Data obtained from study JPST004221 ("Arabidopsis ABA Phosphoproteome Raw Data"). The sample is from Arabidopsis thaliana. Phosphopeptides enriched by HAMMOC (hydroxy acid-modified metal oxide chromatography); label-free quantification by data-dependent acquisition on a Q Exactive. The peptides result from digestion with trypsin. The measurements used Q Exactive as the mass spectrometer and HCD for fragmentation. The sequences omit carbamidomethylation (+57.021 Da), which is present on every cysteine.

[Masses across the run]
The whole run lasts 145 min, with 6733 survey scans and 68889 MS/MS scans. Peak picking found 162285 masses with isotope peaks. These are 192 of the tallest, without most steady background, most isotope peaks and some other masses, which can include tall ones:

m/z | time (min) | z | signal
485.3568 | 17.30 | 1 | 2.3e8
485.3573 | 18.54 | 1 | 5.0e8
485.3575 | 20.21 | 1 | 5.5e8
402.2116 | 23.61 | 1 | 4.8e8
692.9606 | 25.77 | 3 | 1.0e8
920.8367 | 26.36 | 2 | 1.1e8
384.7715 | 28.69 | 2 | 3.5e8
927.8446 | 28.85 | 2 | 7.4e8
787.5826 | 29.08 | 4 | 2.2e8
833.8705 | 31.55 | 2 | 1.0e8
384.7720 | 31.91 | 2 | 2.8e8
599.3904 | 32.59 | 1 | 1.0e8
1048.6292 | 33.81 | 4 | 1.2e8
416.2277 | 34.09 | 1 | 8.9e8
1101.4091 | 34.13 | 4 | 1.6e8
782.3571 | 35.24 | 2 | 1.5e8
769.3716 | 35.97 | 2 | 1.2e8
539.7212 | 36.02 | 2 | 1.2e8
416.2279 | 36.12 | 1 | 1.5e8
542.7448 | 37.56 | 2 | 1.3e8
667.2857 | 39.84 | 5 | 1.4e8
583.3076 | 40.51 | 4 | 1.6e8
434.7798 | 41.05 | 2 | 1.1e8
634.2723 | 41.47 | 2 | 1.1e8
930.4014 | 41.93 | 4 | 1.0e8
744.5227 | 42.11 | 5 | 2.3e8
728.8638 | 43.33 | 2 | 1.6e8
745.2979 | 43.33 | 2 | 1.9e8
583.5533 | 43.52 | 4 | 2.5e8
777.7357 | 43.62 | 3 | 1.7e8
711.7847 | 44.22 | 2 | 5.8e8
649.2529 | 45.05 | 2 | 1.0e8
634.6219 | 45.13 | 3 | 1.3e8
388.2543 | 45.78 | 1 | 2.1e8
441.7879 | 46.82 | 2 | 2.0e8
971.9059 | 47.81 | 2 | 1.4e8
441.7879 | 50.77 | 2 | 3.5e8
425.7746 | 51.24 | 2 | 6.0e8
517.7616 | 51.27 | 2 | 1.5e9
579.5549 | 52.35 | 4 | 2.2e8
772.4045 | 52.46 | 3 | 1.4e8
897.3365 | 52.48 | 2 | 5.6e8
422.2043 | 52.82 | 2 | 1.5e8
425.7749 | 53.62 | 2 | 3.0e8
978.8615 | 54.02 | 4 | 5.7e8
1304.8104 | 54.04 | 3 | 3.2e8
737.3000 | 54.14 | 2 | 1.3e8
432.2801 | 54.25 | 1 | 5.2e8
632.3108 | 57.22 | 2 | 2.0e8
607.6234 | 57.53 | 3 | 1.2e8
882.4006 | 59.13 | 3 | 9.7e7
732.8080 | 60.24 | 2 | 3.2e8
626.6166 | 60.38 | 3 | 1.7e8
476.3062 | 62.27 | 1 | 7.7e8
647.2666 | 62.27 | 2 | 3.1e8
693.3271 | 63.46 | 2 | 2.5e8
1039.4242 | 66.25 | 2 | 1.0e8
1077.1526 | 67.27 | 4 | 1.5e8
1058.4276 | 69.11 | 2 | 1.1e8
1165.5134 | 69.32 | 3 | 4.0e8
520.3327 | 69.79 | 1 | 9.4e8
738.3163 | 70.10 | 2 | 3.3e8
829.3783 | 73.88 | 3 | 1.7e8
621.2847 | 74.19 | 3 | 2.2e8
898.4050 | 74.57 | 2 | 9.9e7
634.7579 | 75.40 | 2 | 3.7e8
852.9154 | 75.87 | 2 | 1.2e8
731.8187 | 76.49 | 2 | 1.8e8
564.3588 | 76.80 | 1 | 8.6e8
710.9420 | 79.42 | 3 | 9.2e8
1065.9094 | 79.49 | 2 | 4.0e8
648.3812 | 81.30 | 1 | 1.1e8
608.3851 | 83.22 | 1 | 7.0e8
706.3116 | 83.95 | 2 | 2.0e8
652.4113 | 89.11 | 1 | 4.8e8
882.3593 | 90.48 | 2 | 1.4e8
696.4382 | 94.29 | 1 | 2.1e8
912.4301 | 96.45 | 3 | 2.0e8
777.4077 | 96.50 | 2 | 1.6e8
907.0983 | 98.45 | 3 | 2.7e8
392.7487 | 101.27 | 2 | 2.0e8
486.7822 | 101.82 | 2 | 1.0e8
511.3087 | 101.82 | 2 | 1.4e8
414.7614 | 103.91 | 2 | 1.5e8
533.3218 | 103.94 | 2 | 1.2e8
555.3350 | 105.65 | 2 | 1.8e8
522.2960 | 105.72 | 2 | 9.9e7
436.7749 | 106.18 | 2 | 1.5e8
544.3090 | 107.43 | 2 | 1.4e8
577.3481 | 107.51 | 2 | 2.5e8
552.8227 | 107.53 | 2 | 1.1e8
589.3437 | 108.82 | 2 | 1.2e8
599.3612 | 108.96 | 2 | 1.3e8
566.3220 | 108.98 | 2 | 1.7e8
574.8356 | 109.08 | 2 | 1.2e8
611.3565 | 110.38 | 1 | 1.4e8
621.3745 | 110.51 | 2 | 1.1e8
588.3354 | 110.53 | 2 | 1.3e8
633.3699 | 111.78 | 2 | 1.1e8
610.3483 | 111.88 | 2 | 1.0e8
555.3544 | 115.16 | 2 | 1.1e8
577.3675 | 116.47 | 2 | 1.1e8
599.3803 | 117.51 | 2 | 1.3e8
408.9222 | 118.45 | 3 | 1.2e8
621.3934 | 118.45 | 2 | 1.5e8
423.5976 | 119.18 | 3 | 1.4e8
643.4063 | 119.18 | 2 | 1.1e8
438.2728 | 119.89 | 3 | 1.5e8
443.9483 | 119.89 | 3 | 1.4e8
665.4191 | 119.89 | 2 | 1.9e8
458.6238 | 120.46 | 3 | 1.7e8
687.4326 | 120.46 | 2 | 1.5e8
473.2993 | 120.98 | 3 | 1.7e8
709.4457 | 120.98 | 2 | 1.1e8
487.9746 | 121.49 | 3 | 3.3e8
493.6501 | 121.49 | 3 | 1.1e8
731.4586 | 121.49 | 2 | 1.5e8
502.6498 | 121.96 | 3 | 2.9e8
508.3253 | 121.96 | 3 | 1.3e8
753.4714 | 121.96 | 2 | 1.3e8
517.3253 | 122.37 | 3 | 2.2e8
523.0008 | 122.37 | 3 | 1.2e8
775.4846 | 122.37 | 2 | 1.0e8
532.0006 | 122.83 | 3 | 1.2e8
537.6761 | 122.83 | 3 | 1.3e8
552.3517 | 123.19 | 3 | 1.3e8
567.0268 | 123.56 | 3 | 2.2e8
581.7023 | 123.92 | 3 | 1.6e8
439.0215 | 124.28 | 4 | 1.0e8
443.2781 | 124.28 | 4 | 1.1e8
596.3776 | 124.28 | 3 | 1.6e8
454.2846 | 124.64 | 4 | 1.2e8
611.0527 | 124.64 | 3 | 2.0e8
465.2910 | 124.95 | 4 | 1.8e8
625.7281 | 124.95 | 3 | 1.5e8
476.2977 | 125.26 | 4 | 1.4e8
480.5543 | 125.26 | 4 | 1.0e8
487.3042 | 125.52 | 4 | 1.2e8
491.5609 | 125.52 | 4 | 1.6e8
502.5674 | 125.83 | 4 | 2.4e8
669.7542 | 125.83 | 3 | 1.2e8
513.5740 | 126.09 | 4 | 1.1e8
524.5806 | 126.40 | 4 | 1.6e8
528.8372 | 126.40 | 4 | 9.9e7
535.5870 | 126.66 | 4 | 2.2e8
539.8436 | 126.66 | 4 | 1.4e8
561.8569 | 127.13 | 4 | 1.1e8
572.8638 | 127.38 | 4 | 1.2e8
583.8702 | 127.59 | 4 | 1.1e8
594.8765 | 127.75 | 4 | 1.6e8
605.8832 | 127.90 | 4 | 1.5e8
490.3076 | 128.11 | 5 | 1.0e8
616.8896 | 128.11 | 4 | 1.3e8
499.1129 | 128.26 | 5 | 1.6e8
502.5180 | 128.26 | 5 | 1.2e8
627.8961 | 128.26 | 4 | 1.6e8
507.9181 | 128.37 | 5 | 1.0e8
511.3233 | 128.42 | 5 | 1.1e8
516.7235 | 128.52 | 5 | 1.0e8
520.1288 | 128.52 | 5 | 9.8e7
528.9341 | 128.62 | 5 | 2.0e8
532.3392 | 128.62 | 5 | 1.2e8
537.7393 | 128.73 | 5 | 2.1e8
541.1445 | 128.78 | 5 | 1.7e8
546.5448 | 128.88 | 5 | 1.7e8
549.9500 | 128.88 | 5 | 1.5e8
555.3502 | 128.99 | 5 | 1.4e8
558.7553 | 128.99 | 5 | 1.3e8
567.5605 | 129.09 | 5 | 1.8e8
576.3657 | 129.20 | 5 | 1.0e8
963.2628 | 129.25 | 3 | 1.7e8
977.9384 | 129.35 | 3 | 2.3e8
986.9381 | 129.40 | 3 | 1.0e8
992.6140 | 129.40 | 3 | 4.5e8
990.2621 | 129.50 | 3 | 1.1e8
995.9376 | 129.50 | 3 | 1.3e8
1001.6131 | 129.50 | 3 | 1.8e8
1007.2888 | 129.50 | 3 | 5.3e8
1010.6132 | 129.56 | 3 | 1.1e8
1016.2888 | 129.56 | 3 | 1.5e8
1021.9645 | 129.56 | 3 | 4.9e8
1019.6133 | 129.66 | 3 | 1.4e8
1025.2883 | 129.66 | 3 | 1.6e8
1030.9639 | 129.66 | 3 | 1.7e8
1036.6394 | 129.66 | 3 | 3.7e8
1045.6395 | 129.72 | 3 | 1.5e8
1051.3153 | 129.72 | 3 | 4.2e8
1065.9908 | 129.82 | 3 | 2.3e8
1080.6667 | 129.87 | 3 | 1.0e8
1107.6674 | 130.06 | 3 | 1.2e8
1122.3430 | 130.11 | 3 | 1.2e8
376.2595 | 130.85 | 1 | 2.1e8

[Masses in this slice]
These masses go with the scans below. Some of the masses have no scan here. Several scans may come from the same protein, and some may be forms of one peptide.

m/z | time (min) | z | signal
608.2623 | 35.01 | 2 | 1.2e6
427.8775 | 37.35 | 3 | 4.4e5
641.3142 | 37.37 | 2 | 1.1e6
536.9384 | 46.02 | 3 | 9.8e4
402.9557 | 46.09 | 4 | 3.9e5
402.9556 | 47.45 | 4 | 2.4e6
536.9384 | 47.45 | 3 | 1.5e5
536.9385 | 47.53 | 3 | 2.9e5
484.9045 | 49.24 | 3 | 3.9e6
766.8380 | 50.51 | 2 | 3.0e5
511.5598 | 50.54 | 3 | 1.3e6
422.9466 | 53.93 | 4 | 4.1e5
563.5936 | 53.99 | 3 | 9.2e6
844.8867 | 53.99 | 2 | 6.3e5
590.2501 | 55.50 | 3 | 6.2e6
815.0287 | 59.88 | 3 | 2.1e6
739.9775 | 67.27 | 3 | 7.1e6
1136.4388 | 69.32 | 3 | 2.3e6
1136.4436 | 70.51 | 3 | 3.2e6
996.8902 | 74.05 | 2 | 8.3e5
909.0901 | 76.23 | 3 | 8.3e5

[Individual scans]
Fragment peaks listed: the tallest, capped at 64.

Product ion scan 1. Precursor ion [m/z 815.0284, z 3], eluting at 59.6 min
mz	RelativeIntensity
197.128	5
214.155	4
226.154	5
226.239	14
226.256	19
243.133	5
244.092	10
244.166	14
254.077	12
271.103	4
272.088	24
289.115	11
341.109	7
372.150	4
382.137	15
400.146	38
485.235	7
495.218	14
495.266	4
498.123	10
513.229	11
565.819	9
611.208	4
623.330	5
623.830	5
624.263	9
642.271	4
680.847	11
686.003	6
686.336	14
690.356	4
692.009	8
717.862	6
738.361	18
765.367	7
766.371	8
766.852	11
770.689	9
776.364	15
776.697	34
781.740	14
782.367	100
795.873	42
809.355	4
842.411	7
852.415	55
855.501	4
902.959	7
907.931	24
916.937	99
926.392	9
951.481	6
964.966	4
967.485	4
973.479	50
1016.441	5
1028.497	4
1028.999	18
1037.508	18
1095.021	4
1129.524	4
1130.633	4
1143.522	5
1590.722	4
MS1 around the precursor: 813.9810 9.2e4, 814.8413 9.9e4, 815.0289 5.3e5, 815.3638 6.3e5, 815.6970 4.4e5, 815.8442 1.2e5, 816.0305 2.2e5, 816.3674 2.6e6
Proposed peptide: S[Phospho]SDQIELDDDDFQETRPKPK (prob. 50%) / SS[Phospho]DQIELDDDDFQETRPKPK (prob. 45%)
These differ only in where the modification sits.
Source protein: Sister-chromatid cohesion protein 3 (SCC3, O82265)
Assignments under the best match:
226.154	y2-18
243.133	int(IE)
244.092	int(DQ)
244.166	y2
272.088	b3-98
400.146	b4-98
498.123	b4
513.229	b5-98
565.819	y9^2
611.208	b5
623.330	y10^2
623.830	y10^2 13C
642.271	b6-98
680.847	y11^2
692.009	y17^3
738.361	y12^2
782.367	precursor-98^3
795.873	y13^2
809.355	precursor-17^3
852.415	y14^2
855.501	y7
907.931	y15-18^2
916.937	y15^2
964.966	y16-17^2
973.479	y16^2
1028.497	y17-18^2
1028.999	y17-17^2
1037.508	y17^2
1095.021	y18^2
1129.524	y19-18^2
1130.633	y9

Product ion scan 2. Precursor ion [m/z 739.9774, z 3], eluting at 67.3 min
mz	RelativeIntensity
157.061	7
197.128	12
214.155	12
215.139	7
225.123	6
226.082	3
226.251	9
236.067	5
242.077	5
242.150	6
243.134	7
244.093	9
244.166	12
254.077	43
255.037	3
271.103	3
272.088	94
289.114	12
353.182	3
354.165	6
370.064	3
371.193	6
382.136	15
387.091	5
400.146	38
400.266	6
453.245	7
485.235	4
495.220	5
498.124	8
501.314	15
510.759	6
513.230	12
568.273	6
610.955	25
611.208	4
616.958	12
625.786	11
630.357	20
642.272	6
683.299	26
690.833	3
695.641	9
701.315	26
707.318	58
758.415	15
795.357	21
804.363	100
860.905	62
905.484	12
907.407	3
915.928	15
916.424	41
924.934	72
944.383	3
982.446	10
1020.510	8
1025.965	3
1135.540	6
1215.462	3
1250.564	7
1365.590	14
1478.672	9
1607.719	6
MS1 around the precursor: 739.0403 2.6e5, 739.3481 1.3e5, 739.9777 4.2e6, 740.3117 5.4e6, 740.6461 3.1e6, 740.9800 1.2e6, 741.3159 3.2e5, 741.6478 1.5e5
Proposed peptide: S[Phospho]SDQIELDDDDFQETRPK (prob. 85%) / SS[Phospho]DQIELDDDDFQETRPK (prob. 15%)
These differ only in where the modification sits.
Source protein: Sister-chromatid cohesion protein 3 (SCC3, O82265)
Assignments under the best match:
157.061	b2-98
214.155	int(QI-28)
215.139	int(IE-28)
225.123	int(IE-18)
242.150	int(QI)
243.134	int(IE)
244.093	int(DQ)
244.166	y2
255.037	b2
272.088	b3-98
353.182	int(QIE-18)
370.064	b3
371.193	int(QIE)
400.146	b4-98
400.266	y3
453.245	y7^2
498.124	b4
501.314	y4
510.759	y8^2
513.230	b5-98
568.273	y9^2
611.208	b5
616.958	y15^3
625.786	y10^2
630.357	y5
642.272	b6-98
683.299	y11^2
707.318	precursor-98^3
758.415	y6
795.357	y13-18^2
804.363	y13^2
860.905	y14^2
905.484	y7
915.928	y15-18^2
916.424	y15-17^2
924.934	y15^2
982.446	y16^2
1020.510	y8
1025.965	y17^2
1135.540	y9
1215.462	b11-98
1250.564	y10
1365.590	y11
1478.672	y12
1607.719	y13

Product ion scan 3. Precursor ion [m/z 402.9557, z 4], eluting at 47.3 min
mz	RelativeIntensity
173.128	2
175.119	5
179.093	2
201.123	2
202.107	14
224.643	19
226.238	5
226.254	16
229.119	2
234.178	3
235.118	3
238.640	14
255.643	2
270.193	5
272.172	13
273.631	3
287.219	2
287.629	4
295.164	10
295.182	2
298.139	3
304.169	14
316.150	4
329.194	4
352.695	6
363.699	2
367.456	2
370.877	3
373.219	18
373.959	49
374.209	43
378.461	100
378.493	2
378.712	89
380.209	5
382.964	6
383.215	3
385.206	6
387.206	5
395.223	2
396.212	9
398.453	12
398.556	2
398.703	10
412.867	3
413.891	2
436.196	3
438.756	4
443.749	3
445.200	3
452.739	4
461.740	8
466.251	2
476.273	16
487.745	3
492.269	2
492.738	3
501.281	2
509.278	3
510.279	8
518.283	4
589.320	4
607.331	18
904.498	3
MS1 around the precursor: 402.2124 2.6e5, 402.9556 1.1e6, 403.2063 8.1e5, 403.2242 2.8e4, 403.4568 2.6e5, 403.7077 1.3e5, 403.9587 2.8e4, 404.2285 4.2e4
Proposed peptide: RLS[Phospho]HLDSIPHTPR (prob. 99%)
Source protein: OVARIAN TUMOR DOMAIN-containing deubiquitinating enzyme 11 (OTU11, Q0V869)
Assignments:
173.128	int(SI-28)
175.119	y1
201.123	int(SI)
229.119	int(LD)
235.118	int(PH)
238.640	b4-98^2
255.643	y4^2
270.193	b2
272.172	y2
287.629	b4^2
295.164	y5-18^2
295.182	b5-98^2
298.139	int(LDS-18)
304.169	y5^2
316.150	int(LDS)
352.695	b6-98^2
373.219	y3
378.461	precursor-98^4
378.712	precursor-98^4 13C
395.223	y7-18^2
396.212	b7-98^2
398.453	precursor-18^4
398.703	precursor-17^4
412.867	b10^3
436.196	b7-18^2
445.200	b7^2
452.739	y8-18^2
461.740	y8^2
476.273	b4-98
492.269	y4-18
492.738	b8-18^2
501.281	b9-98^2
509.278	y9-18^2
510.279	y4
518.283	y9^2
589.320	y5-18
607.331	y5
904.498	b8-98

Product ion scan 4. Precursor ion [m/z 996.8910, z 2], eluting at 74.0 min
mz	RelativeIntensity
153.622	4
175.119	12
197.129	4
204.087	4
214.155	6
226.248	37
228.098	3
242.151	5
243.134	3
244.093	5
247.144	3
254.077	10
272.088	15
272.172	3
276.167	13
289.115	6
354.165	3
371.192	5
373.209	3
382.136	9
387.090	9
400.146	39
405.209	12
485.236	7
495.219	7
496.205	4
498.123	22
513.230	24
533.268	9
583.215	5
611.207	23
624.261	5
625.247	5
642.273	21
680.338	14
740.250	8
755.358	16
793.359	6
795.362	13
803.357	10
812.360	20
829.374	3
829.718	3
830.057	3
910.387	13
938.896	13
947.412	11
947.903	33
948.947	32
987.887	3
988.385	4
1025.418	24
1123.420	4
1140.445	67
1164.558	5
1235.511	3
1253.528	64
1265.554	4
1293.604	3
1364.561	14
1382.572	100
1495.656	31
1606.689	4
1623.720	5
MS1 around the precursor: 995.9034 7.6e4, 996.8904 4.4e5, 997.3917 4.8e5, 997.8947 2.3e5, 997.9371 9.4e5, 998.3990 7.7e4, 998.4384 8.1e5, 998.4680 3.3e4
Relative to scan 2, this peptide measures about 225.14 Da lighter. Recurring here: scan 2's b4 and b5. Moved by the same mass: scan 2's y3 to 175.119 (y1 here), y4 to 276.167 (y2 here), y5 to 405.209 (y3 here), y6 to 533.268 (y4 here), y7 to 680.338 (y5 here).
Proposed peptide: S[Phospho]SDQIELDDDDFQETR (prob. 55%) / SS[Phospho]DQIELDDDDFQETR (prob. 45%)
These differ only in where the modification sits.
Source protein: Sister-chromatid cohesion protein 3 (SCC3, O82265)
Assignments under the best match:
175.119	y1
214.155	int(QI-28)
242.151	int(QI)
243.134	int(IE)
244.093	int(DQ)
272.088	b3-98
276.167	y2
371.192	int(QIE)
400.146	b4-98
405.209	y3
498.123	b4
513.230	b5-98
533.268	y4
583.215	a5
611.207	b5
642.273	b6-98
680.338	y5
740.250	b6
755.358	b7-98
795.362	y6
803.357	y13-18^2
812.360	y13^2
910.387	y7
947.903	precursor-98^2
987.887	precursor-18^2
988.385	precursor-18^2 13C
1025.418	y8
1123.420	y9-17
1140.445	y9
1235.511	y10-18
1253.528	y10
1364.561	y11-18
1382.572	y11
1495.656	y12
1606.689	y13-17
1623.720	y13

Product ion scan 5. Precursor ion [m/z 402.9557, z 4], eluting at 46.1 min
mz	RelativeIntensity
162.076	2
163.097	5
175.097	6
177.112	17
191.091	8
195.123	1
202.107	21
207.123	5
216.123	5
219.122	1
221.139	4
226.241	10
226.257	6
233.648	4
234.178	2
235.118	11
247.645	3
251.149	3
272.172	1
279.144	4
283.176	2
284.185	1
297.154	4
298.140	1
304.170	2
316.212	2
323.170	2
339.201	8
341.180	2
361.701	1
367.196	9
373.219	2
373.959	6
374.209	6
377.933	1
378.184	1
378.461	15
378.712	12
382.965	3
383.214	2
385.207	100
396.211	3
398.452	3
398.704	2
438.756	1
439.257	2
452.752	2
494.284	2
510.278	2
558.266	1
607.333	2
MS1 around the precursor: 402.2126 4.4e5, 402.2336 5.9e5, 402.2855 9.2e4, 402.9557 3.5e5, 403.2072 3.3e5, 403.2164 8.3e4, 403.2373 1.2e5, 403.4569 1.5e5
The same precursor as scan 3. A modification may sit on another residue here, which would move the fragments between the two sites. The peaks in common include that scan's y2, y3, y4, y5 and y5^2.
Proposed peptide: RLSHLDS[Phospho]IPHTPR (prob. 90%)
Source protein: OVARIAN TUMOR DOMAIN-containing deubiquitinating enzyme 11 (OTU11, Q0V869)
Assignments:
247.645	b4^2
272.172	y2
304.170	y5^2
361.701	b6^2
373.219	y3
378.461	precursor-98^4
378.712	precursor-98^4 13C
396.211	b7-98^2
398.452	precursor-18^4
398.704	precursor-18^4 13C
452.752	b8-98^2
494.284	b4
510.278	y4
558.266	y9^2
607.333	y5

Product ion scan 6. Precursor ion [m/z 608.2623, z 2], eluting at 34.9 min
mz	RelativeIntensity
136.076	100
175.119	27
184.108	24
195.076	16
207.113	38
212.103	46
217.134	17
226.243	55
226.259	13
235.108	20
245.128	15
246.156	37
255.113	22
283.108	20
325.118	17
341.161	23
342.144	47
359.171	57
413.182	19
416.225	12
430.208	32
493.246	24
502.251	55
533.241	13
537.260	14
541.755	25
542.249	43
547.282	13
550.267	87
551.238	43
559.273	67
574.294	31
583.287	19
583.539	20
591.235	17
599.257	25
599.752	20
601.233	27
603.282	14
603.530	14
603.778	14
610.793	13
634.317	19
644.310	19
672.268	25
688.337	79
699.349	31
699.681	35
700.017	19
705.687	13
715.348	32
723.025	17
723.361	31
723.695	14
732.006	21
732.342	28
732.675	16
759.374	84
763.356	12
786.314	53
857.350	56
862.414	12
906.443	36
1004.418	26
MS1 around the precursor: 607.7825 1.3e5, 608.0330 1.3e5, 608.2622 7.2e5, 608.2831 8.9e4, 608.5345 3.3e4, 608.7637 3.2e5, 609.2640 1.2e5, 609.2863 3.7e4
Proposed peptide: NPFANASTS[Phospho]AR (prob. 90%) / NPFANAST[Phospho]SAR (prob. 5%)
These differ only in where the modification sits.
Source protein: OVARIAN TUMOR DOMAIN-containing deubiquitinating enzyme 11 (OTU11, Q0V869)
Assignments under the best match:
175.119	y1
184.108	a2
195.076	b2-17
212.103	b2
217.134	int(PF-28)
245.128	int(PF)
246.156	y2
341.161	b3-18
342.144	b3-17
359.171	b3
413.182	b4-17
416.225	y4-98
430.208	b4
502.251	y10-98^2
551.238	y10^2
559.273	precursor-98^2
574.294	y6-98
599.257	precursor-18^2
599.752	precursor-17^2
601.233	y5
672.268	y6
688.337	y7-98
759.374	y8-98
786.314	y7
857.350	y8
906.443	y9-98
1004.418	y9

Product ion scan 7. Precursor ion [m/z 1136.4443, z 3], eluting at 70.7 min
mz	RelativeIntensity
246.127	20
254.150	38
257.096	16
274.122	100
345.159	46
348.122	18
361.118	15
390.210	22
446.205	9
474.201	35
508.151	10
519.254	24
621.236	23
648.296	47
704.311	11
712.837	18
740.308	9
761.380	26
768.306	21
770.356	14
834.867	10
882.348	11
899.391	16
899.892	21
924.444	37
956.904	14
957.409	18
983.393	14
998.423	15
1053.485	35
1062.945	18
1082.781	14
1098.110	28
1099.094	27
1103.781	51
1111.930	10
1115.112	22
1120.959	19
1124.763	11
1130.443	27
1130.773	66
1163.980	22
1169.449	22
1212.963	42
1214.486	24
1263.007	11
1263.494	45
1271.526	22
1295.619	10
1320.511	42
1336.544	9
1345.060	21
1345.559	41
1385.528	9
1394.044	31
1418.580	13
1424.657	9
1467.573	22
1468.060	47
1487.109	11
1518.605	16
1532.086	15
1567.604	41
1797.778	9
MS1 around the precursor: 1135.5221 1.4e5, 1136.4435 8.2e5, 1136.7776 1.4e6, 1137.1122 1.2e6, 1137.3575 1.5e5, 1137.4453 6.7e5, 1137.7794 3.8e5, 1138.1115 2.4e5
Proposed peptide: LCAEM[Oxidation]FNTSDET[Phospho]DEEDENKEYIEETNR (prob. 99%)
Source protein: Sister-chromatid cohesion protein 3 (SCC3, O82265)
Assignments:
246.127	a2
274.122	b2
345.159	b3
348.122	int(AEM[Oxidation])
361.118	int(CAE)
390.210	y3
446.205	a4
474.201	b4
508.151	int(CAEM[Oxidation])
519.254	y4
621.236	b5
648.296	y5
704.311	b6-64
712.837	y11^2
740.308	a6
761.380	y6
768.306	b6
770.356	y12^2
834.867	y13^2
882.348	b7
899.391	y14^2
899.892	y14^2 13C
924.444	y7
956.904	y15^2
957.409	y15^2 13C
983.393	b8
998.423	y16-98^2
1053.485	y8
1062.945	y17-98^2
1103.781	precursor-98^3
1111.930	y17^2
1115.112	precursor-64^3
1130.443	precursor-18^3
1130.773	precursor-17^3
1163.980	y19-98^2
1169.449	y18^2
1212.963	y19^2
1263.494	y20^2
1271.526	y21-98^2
1295.619	y10
1320.511	y21^2
1345.060	y22-98^2
1345.559	y22-98^2 13C
1385.528	y22-17^2
1394.044	y22^2
1418.580	y23-98^2
1424.657	y11
1467.573	y23^2
1518.605	y25-98^2
1532.086	y24^2
1567.604	y25^2
1797.778	y14

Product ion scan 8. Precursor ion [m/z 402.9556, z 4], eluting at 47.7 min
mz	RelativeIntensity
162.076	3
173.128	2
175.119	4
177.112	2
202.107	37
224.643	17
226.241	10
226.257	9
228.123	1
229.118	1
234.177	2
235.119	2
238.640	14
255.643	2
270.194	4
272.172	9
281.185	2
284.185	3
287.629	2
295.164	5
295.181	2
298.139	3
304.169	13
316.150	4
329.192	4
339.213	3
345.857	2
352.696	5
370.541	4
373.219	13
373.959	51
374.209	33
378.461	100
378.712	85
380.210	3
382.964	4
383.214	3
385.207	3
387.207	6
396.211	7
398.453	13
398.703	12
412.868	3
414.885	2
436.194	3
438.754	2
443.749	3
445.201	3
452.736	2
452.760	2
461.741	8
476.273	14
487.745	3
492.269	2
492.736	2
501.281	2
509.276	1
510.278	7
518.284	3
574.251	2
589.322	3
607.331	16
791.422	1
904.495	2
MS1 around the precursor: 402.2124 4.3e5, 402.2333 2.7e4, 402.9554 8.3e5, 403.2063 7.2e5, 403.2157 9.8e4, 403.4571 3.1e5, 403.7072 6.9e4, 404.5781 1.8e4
The same precursor as scan 3 and at about the same time. Shared peaks include that scan's y2, y3, y4, y4^2, y5, y5^2, y8^2 and y9^2.
Proposed peptide: RLS[Phospho]HLDSIPHTPR (prob. 99%)
Source protein: OVARIAN TUMOR DOMAIN-containing deubiquitinating enzyme 11 (OTU11, Q0V869)
Assignments:
175.119	y1
229.118	int(LD)
235.119	int(PH)
238.640	b4-98^2
255.643	y4^2
270.194	b2
272.172	y2
287.629	b4^2
295.164	y5-18^2
295.181	b5-98^2
298.139	int(LDS-18)
304.169	y5^2
316.150	int(LDS)
339.213	b3-98
345.857	y9^3
352.696	b6-98^2
373.219	y3
378.461	precursor-98^4
378.712	precursor-98^4 13C
396.211	b7-98^2
398.453	precursor-18^4
398.703	precursor-17^4
412.868	b10^3
436.194	b7-18^2
445.201	b7^2
452.736	y8-18^2
461.741	y8^2
476.273	b4-98
492.269	y4-18
492.736	b8-18^2
501.281	b9-98^2
509.276	y9-18^2
510.278	y4
518.284	y9^2
574.251	b4
589.322	y5-18
607.331	y5
791.422	b7-98
904.495	b8-98

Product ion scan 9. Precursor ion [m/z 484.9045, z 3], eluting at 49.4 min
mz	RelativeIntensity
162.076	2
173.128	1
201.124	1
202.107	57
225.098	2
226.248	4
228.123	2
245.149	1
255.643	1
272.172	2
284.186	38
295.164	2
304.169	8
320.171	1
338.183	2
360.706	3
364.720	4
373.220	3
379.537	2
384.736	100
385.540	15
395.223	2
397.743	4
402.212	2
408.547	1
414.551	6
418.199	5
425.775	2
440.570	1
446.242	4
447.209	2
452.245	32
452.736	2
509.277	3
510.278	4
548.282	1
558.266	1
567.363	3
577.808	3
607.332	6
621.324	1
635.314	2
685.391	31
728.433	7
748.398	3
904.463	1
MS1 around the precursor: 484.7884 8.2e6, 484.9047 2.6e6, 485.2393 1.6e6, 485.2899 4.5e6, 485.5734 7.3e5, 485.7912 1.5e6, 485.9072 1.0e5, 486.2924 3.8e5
Against scan 8, this peptide measures about 156.10 Da lighter. Recurring here: scan 8's y2, y3, y4, y4^2, y5 and y5^2.
Proposed peptide: LSHLDS[Phospho]IPHTPR (prob. 99%)
Source protein: OVARIAN TUMOR DOMAIN-containing deubiquitinating enzyme 11 (OTU11, Q0V869)
Assignments:
173.128	a2
201.124	b2
255.643	y4^2
272.172	y2
295.164	y5-18^2
304.169	y5^2
320.171	b3-18
338.183	b3
373.220	y3
395.223	y7-98^2
418.199	y10^3
447.209	y11^3
452.245	precursor-98^3
452.736	y8-98^2
509.277	y9-98^2
510.278	y4
548.282	b5-18
558.266	y9^2
577.808	y10-98^2
607.332	y5
621.324	y11-98^2
635.314	b6-98
748.398	b7-98
904.463	y8-98

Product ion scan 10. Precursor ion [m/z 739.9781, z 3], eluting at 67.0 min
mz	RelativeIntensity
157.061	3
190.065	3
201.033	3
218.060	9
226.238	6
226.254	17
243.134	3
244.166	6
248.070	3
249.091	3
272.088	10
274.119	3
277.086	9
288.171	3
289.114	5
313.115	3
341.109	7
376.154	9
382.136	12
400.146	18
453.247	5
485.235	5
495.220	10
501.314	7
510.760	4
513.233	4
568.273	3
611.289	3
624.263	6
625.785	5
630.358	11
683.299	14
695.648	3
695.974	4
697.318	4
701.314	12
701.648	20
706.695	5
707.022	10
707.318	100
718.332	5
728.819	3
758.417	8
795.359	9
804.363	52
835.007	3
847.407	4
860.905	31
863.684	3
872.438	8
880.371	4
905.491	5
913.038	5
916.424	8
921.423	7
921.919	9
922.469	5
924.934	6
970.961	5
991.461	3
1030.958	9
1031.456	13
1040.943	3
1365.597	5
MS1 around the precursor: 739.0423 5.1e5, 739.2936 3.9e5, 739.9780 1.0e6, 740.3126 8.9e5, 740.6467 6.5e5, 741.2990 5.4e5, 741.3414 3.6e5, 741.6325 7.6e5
The same precursor as scan 2 and at about the same time. Recurring here: that scan's y8^2, y9^2, y10^2, y11, y11^2, y13^2, y14^2 and y15^2.
Proposed peptide: S[Phospho]SDQIELDDDDFQETRPK (prob. 50%) / SS[Phospho]DQIELDDDDFQETRPK (prob. 45%)
These differ only in where the modification sits.
Source protein: Sister-chromatid cohesion protein 3 (SCC3, O82265)
Assignments under the best match:
157.061	b2-98
243.134	int(IE)
244.166	y2
272.088	b3-98
400.146	b4-98
453.247	y7^2
501.314	y4
510.760	y8^2
513.233	b5-98
568.273	y9^2
625.785	y10^2
630.358	y5
683.299	y11^2
707.318	precursor-98^3
758.417	y6
795.359	y13-18^2
804.363	y13^2
860.905	y14^2
905.491	y7
916.424	y15-17^2
924.934	y15^2
1365.597	y11

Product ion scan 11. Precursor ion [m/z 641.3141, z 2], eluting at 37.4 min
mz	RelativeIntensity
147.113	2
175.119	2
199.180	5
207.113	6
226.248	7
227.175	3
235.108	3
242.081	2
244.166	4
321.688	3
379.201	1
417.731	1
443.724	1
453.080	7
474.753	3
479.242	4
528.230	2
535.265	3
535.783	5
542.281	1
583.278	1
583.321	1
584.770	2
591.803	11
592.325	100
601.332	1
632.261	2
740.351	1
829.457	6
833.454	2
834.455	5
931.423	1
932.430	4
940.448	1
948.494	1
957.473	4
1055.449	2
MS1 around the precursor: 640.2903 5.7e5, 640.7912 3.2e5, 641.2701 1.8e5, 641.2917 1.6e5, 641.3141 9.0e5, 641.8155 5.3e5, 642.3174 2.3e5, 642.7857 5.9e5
Proposed peptide: ILAEDES[Phospho]LRR (prob. 99%)
Source protein: OVARIAN TUMOR DOMAIN-containing deubiquitinating enzyme 11 (OTU11, Q0V869)
Assignments:
175.119	y1
199.180	a2
227.175	b2
321.688	y5-98^2
379.201	y6-98^2
443.724	y7-98^2
479.242	y8-98^2
528.230	y8^2
535.783	y9-98^2
542.281	b5
584.770	y9^2
592.325	precursor-98^2
740.351	y5
957.473	y8-98
1055.449	y8

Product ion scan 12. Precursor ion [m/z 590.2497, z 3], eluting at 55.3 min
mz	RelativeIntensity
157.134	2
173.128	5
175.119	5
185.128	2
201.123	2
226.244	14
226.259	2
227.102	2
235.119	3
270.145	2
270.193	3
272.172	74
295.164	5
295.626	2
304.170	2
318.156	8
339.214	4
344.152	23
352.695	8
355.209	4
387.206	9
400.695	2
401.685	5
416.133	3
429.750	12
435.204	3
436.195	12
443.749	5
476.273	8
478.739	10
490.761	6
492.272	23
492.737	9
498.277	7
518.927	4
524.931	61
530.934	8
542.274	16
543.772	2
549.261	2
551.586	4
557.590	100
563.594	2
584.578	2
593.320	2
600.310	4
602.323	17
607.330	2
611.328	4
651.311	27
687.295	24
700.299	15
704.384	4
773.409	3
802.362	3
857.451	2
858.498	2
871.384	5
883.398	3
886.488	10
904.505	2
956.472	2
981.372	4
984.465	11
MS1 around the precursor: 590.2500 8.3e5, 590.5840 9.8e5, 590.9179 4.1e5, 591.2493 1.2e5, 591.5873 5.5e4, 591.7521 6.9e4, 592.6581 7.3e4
Against scan 3, this peptide measures about 159.93 Da heavier. The peaks in common include scan 3's b2, y1 and y2.
Proposed peptide: RLS[Phospho]HLDS[Phospho]IPHT[Phospho]PR (prob. 98%)
Source protein: OVARIAN TUMOR DOMAIN-containing deubiquitinating enzyme 11 (OTU11, Q0V869)
Assignments:
175.119	y1
235.119	int(PH)
270.193	b2
272.172	y2
295.164	y5-98^2
295.626	y4^2
339.214	b3-98
344.152	y5^2
352.695	b6-98^2
355.209	y3-98
400.695	y6^2
401.685	b6^2
416.133	int(PHT[Phospho])
435.204	y7-98^2
436.195	b7-98^2
476.273	b4-98
492.272	y4-98
492.737	b8-98^2
549.261	y9-98^2
557.590	precursor-98^3
584.578	precursor-17^3
687.295	y5
700.299	b11-98^2
704.384	b6-98
802.362	b6
871.384	b7-98
984.465	b8-98

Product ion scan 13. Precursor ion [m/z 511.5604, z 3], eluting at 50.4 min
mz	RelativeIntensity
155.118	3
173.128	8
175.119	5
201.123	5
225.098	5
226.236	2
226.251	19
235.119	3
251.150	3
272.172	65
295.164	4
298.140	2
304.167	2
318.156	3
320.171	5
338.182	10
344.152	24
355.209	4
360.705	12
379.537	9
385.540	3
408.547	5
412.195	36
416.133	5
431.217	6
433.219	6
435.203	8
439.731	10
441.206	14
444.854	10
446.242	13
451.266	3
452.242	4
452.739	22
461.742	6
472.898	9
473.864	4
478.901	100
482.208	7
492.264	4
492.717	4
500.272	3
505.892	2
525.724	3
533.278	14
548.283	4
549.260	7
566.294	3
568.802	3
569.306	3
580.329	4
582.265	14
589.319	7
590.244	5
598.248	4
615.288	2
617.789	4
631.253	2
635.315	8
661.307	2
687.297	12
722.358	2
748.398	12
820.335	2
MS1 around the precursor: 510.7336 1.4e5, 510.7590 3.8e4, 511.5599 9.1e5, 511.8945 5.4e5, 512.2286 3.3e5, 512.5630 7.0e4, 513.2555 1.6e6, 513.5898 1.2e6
Against scan 9, this peptide measures about 79.97 Da heavier. Recurring here: scan 9's b2, b3 and y2. Shifted by that mass, divided by the ion's charge: that scan's y4 to 590.244, y5 to 687.297, y5^2 to 344.152, y9^2 to 598.248, y10^3 to 444.854.
Proposed peptide: LSHLDS[Phospho]IPHT[Phospho]PR (prob. 99%)
Source protein: OVARIAN TUMOR DOMAIN-containing deubiquitinating enzyme 11 (OTU11, Q0V869)
Assignments:
173.128	a2
175.119	y1
201.123	b2
225.098	int(SH)
235.119	int(PH)
251.150	int(HL)
272.172	y2
295.164	y5-98^2
320.171	b3-18
338.182	b3
344.152	y5^2
355.209	y3-98
416.133	int(PHT[Phospho])
435.203	y7-98^2
444.854	y10^3
451.266	b4
473.864	y11^3
478.901	precursor-98^3
492.264	y4-98
492.717	y8-98^2
548.283	b5-18
549.260	y9-98^2
566.294	b5
582.265	b10-98^2
589.319	y5-98
590.244	y4
598.248	y9^2
617.789	y10-98^2
631.253	b10^2
635.315	b6-98
661.307	y11-98^2
687.297	y5
748.398	b7-98

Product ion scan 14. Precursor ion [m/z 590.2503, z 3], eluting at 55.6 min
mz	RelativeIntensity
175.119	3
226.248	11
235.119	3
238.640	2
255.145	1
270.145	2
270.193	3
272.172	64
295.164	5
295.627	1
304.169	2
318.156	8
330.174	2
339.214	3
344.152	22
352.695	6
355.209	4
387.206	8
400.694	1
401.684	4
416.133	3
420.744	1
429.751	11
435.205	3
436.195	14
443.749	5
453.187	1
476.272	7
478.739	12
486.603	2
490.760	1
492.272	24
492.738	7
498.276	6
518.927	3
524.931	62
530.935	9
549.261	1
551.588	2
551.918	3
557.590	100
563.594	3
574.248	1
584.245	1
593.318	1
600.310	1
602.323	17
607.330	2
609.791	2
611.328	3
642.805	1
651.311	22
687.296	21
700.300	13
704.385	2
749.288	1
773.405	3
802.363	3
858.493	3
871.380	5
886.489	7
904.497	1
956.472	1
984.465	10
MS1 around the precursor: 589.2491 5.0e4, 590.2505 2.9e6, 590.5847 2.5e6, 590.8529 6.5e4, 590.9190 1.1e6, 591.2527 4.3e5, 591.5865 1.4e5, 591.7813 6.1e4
The same precursor as scan 12 and at about the same time. The peaks in common include scan 12's b6, b6^2, y1, y2, y4^2, y5, y5^2 and y6^2.
Proposed peptide: RLS[Phospho]HLDS[Phospho]IPHT[Phospho]PR (prob. 98%)
Source protein: OVARIAN TUMOR DOMAIN-containing deubiquitinating enzyme 11 (OTU11, Q0V869)
Assignments:
175.119	y1
235.119	int(PH)
238.640	b4-98^2
255.145	y2-17
270.193	b2
272.172	y2
295.164	y5-98^2
295.627	y4^2
339.214	b3-98
344.152	y5^2
352.695	b6-98^2
355.209	y3-98
400.694	y6^2
401.684	b6^2
416.133	int(PHT[Phospho])
435.205	y7-98^2
436.195	b7-98^2
453.187	y3
476.272	b4-98
492.272	y4-98
492.738	b8-98^2
549.261	y9-98^2
557.590	precursor-98^3
574.248	b4
584.245	precursor-18^3
609.791	b10-98^2
687.296	y5
700.300	b11-98^2
704.385	b6-98
749.288	b11^2
802.363	b6
871.380	b7-98
984.465	b8-98

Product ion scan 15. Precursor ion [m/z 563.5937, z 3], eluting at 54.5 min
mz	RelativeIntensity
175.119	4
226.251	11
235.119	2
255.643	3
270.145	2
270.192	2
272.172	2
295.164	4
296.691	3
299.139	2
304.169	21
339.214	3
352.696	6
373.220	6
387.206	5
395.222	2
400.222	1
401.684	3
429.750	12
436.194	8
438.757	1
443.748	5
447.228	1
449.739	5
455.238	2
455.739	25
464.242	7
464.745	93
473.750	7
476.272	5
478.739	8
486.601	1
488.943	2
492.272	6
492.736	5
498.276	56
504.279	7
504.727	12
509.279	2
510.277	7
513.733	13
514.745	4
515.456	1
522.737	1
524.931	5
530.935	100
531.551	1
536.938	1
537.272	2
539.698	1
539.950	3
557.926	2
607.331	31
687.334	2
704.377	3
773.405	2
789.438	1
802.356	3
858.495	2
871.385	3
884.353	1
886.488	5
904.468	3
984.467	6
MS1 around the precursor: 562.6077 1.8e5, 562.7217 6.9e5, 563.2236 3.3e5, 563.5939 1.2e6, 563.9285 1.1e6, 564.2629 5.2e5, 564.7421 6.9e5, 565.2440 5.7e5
Compared with scan 3, the neutral mass is about 79.97 Da heavier. The peaks in common include that scan's b2, y1, y2, y3, y4, y4^2, y5 and y5^2.
Proposed peptide: RLS[Phospho]HLDS[Phospho]IPHTPR (prob. 99%)
Source protein: OVARIAN TUMOR DOMAIN-containing deubiquitinating enzyme 11 (OTU11, Q0V869)
Assignments:
175.119	y1
235.119	int(PH)
255.643	y4^2
270.192	b2
272.172	y2
295.164	y5-18^2
304.169	y5^2
339.214	b3-98
352.696	b6-98^2
373.220	y3
395.222	y7-98^2
401.684	b6^2
436.194	b7-98^2
476.272	b4-98
492.272	y4-18
492.736	b8-98^2
509.279	y9-98^2
510.277	y4
530.935	precursor-98^3
607.331	y5
687.334	b5
704.377	b6-98
789.438	y7-98
802.356	b6
871.385	b7-98
904.468	y8-98
984.467	b8-98

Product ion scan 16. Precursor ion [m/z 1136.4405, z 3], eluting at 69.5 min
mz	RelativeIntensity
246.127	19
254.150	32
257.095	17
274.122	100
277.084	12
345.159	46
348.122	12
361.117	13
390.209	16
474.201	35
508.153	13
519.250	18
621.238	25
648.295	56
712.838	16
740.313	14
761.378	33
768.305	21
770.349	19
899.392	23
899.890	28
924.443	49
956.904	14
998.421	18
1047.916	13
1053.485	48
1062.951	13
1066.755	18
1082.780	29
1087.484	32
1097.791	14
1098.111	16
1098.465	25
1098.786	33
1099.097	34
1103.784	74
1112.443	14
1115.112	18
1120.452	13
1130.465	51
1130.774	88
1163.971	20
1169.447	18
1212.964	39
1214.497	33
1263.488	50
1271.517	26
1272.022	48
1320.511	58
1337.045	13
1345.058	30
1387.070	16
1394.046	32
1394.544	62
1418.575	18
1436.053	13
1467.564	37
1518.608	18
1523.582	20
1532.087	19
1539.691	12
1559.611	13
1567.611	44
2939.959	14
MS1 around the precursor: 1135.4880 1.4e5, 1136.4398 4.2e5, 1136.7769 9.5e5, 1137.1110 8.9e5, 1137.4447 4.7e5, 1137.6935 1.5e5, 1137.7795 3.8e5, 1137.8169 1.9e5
The same precursor as scan 7. Shared peaks include scan 7's y18^2, y19^2, y20^2, y21^2, y22^2, y23^2, y24^2 and y25^2.
Proposed peptide: LCAEM[Oxidation]FNTSDET[Phospho]DEEDENKEYIEETNR (prob. 99%)
Source protein: Sister-chromatid cohesion protein 3 (SCC3, O82265)
Assignments:
246.127	a2
274.122	b2
277.084	int(EM[Oxidation])
345.159	b3
348.122	int(AEM[Oxidation])
361.117	int(CAE)
390.209	y3
474.201	b4
508.153	int(CAEM[Oxidation])
519.250	y4
621.238	b5
648.295	y5
712.838	y11^2
740.313	a6
761.378	y6
768.305	b6
770.349	y12^2
899.392	y14^2
899.890	y14^2 13C
924.443	y7
956.904	y15^2
998.421	y16-98^2
1053.485	y8
1062.951	y17-98^2
1103.784	precursor-98^3
1115.112	precursor-64^3
1120.452	y18-98^2
1130.774	precursor-17^3
1163.971	y19-98^2
1169.447	y18^2
1212.964	y19^2
1214.497	y20-98^2
1263.488	y20^2
1271.517	y21-98^2
1272.022	y21-98^2 13C
1320.511	y21^2
1345.058	y22-98^2
1394.046	y22^2
1394.544	y22^2 13C
1418.575	y23-98^2
1467.564	y23^2
1518.608	y25-98^2
1523.582	y24-17^2
1532.087	y24^2
1539.691	y12
1567.611	y25^2

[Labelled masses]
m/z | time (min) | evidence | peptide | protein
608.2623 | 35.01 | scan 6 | NPFANASTS[Phospho]AR (site uncertain) | OTU11
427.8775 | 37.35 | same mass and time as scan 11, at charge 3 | ILAEDES[Phospho]LRR | OTU11
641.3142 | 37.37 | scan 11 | ILAEDES[Phospho]LRR | OTU11
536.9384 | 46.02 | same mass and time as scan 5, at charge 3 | RLSHLDS[Phospho]IPHTPR | OTU11
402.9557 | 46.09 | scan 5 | RLSHLDS[Phospho]IPHTPR | OTU11
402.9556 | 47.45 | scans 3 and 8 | RLS[Phospho]HLDSIPHTPR | OTU11
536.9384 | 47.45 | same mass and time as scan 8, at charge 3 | RLS[Phospho]HLDSIPHTPR | OTU11
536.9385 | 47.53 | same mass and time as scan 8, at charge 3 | RLS[Phospho]HLDSIPHTPR | OTU11
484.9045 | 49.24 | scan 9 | LSHLDS[Phospho]IPHTPR | OTU11
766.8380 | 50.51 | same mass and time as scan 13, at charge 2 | LSHLDS[Phospho]IPHT[Phospho]PR | OTU11
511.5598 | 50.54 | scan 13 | LSHLDS[Phospho]IPHT[Phospho]PR | OTU11
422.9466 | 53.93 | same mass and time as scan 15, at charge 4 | RLS[Phospho]HLDS[Phospho]IPHTPR | OTU11
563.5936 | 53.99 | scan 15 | RLS[Phospho]HLDS[Phospho]IPHTPR | OTU11
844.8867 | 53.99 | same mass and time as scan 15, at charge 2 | RLS[Phospho]HLDS[Phospho]IPHTPR | OTU11
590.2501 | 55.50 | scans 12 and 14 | RLS[Phospho]HLDS[Phospho]IPHT[Phospho]PR | OTU11
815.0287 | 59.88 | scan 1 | S[Phospho]SDQIELDDDDFQETRPKPK (site uncertain) | SCC3
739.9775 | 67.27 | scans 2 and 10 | S[Phospho]SDQIELDDDDFQETRPK (site uncertain) | SCC3
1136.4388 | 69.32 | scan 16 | LCAEM[Oxidation]FNTSDET[Phospho]DEEDENKEYIEETNR | SCC3
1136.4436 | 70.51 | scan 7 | LCAEM[Oxidation]FNTSDET[Phospho]DEEDENKEYIEETNR | SCC3
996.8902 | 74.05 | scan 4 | S[Phospho]SDQIELDDDDFQETR (site uncertain) | SCC3
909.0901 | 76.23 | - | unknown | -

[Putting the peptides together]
- Scans 1, 2, 4, 7, 10 and 16: 4 peptides of Sister-chromatid cohesion protein 3 (SCC3, O82265). These scans cover residues 39-58 and 803-829 of its 1098 residues.
- Scans 3, 5, 6, 8, 9, 11, 12, 13, 14 and 15: 4 peptides of OVARIAN TUMOR DOMAIN-containing deubiquitinating enzyme 11 (OTU11, Q0V869). These scans cover residues 7-17, 46-55 and 62-74 of its 245 residues.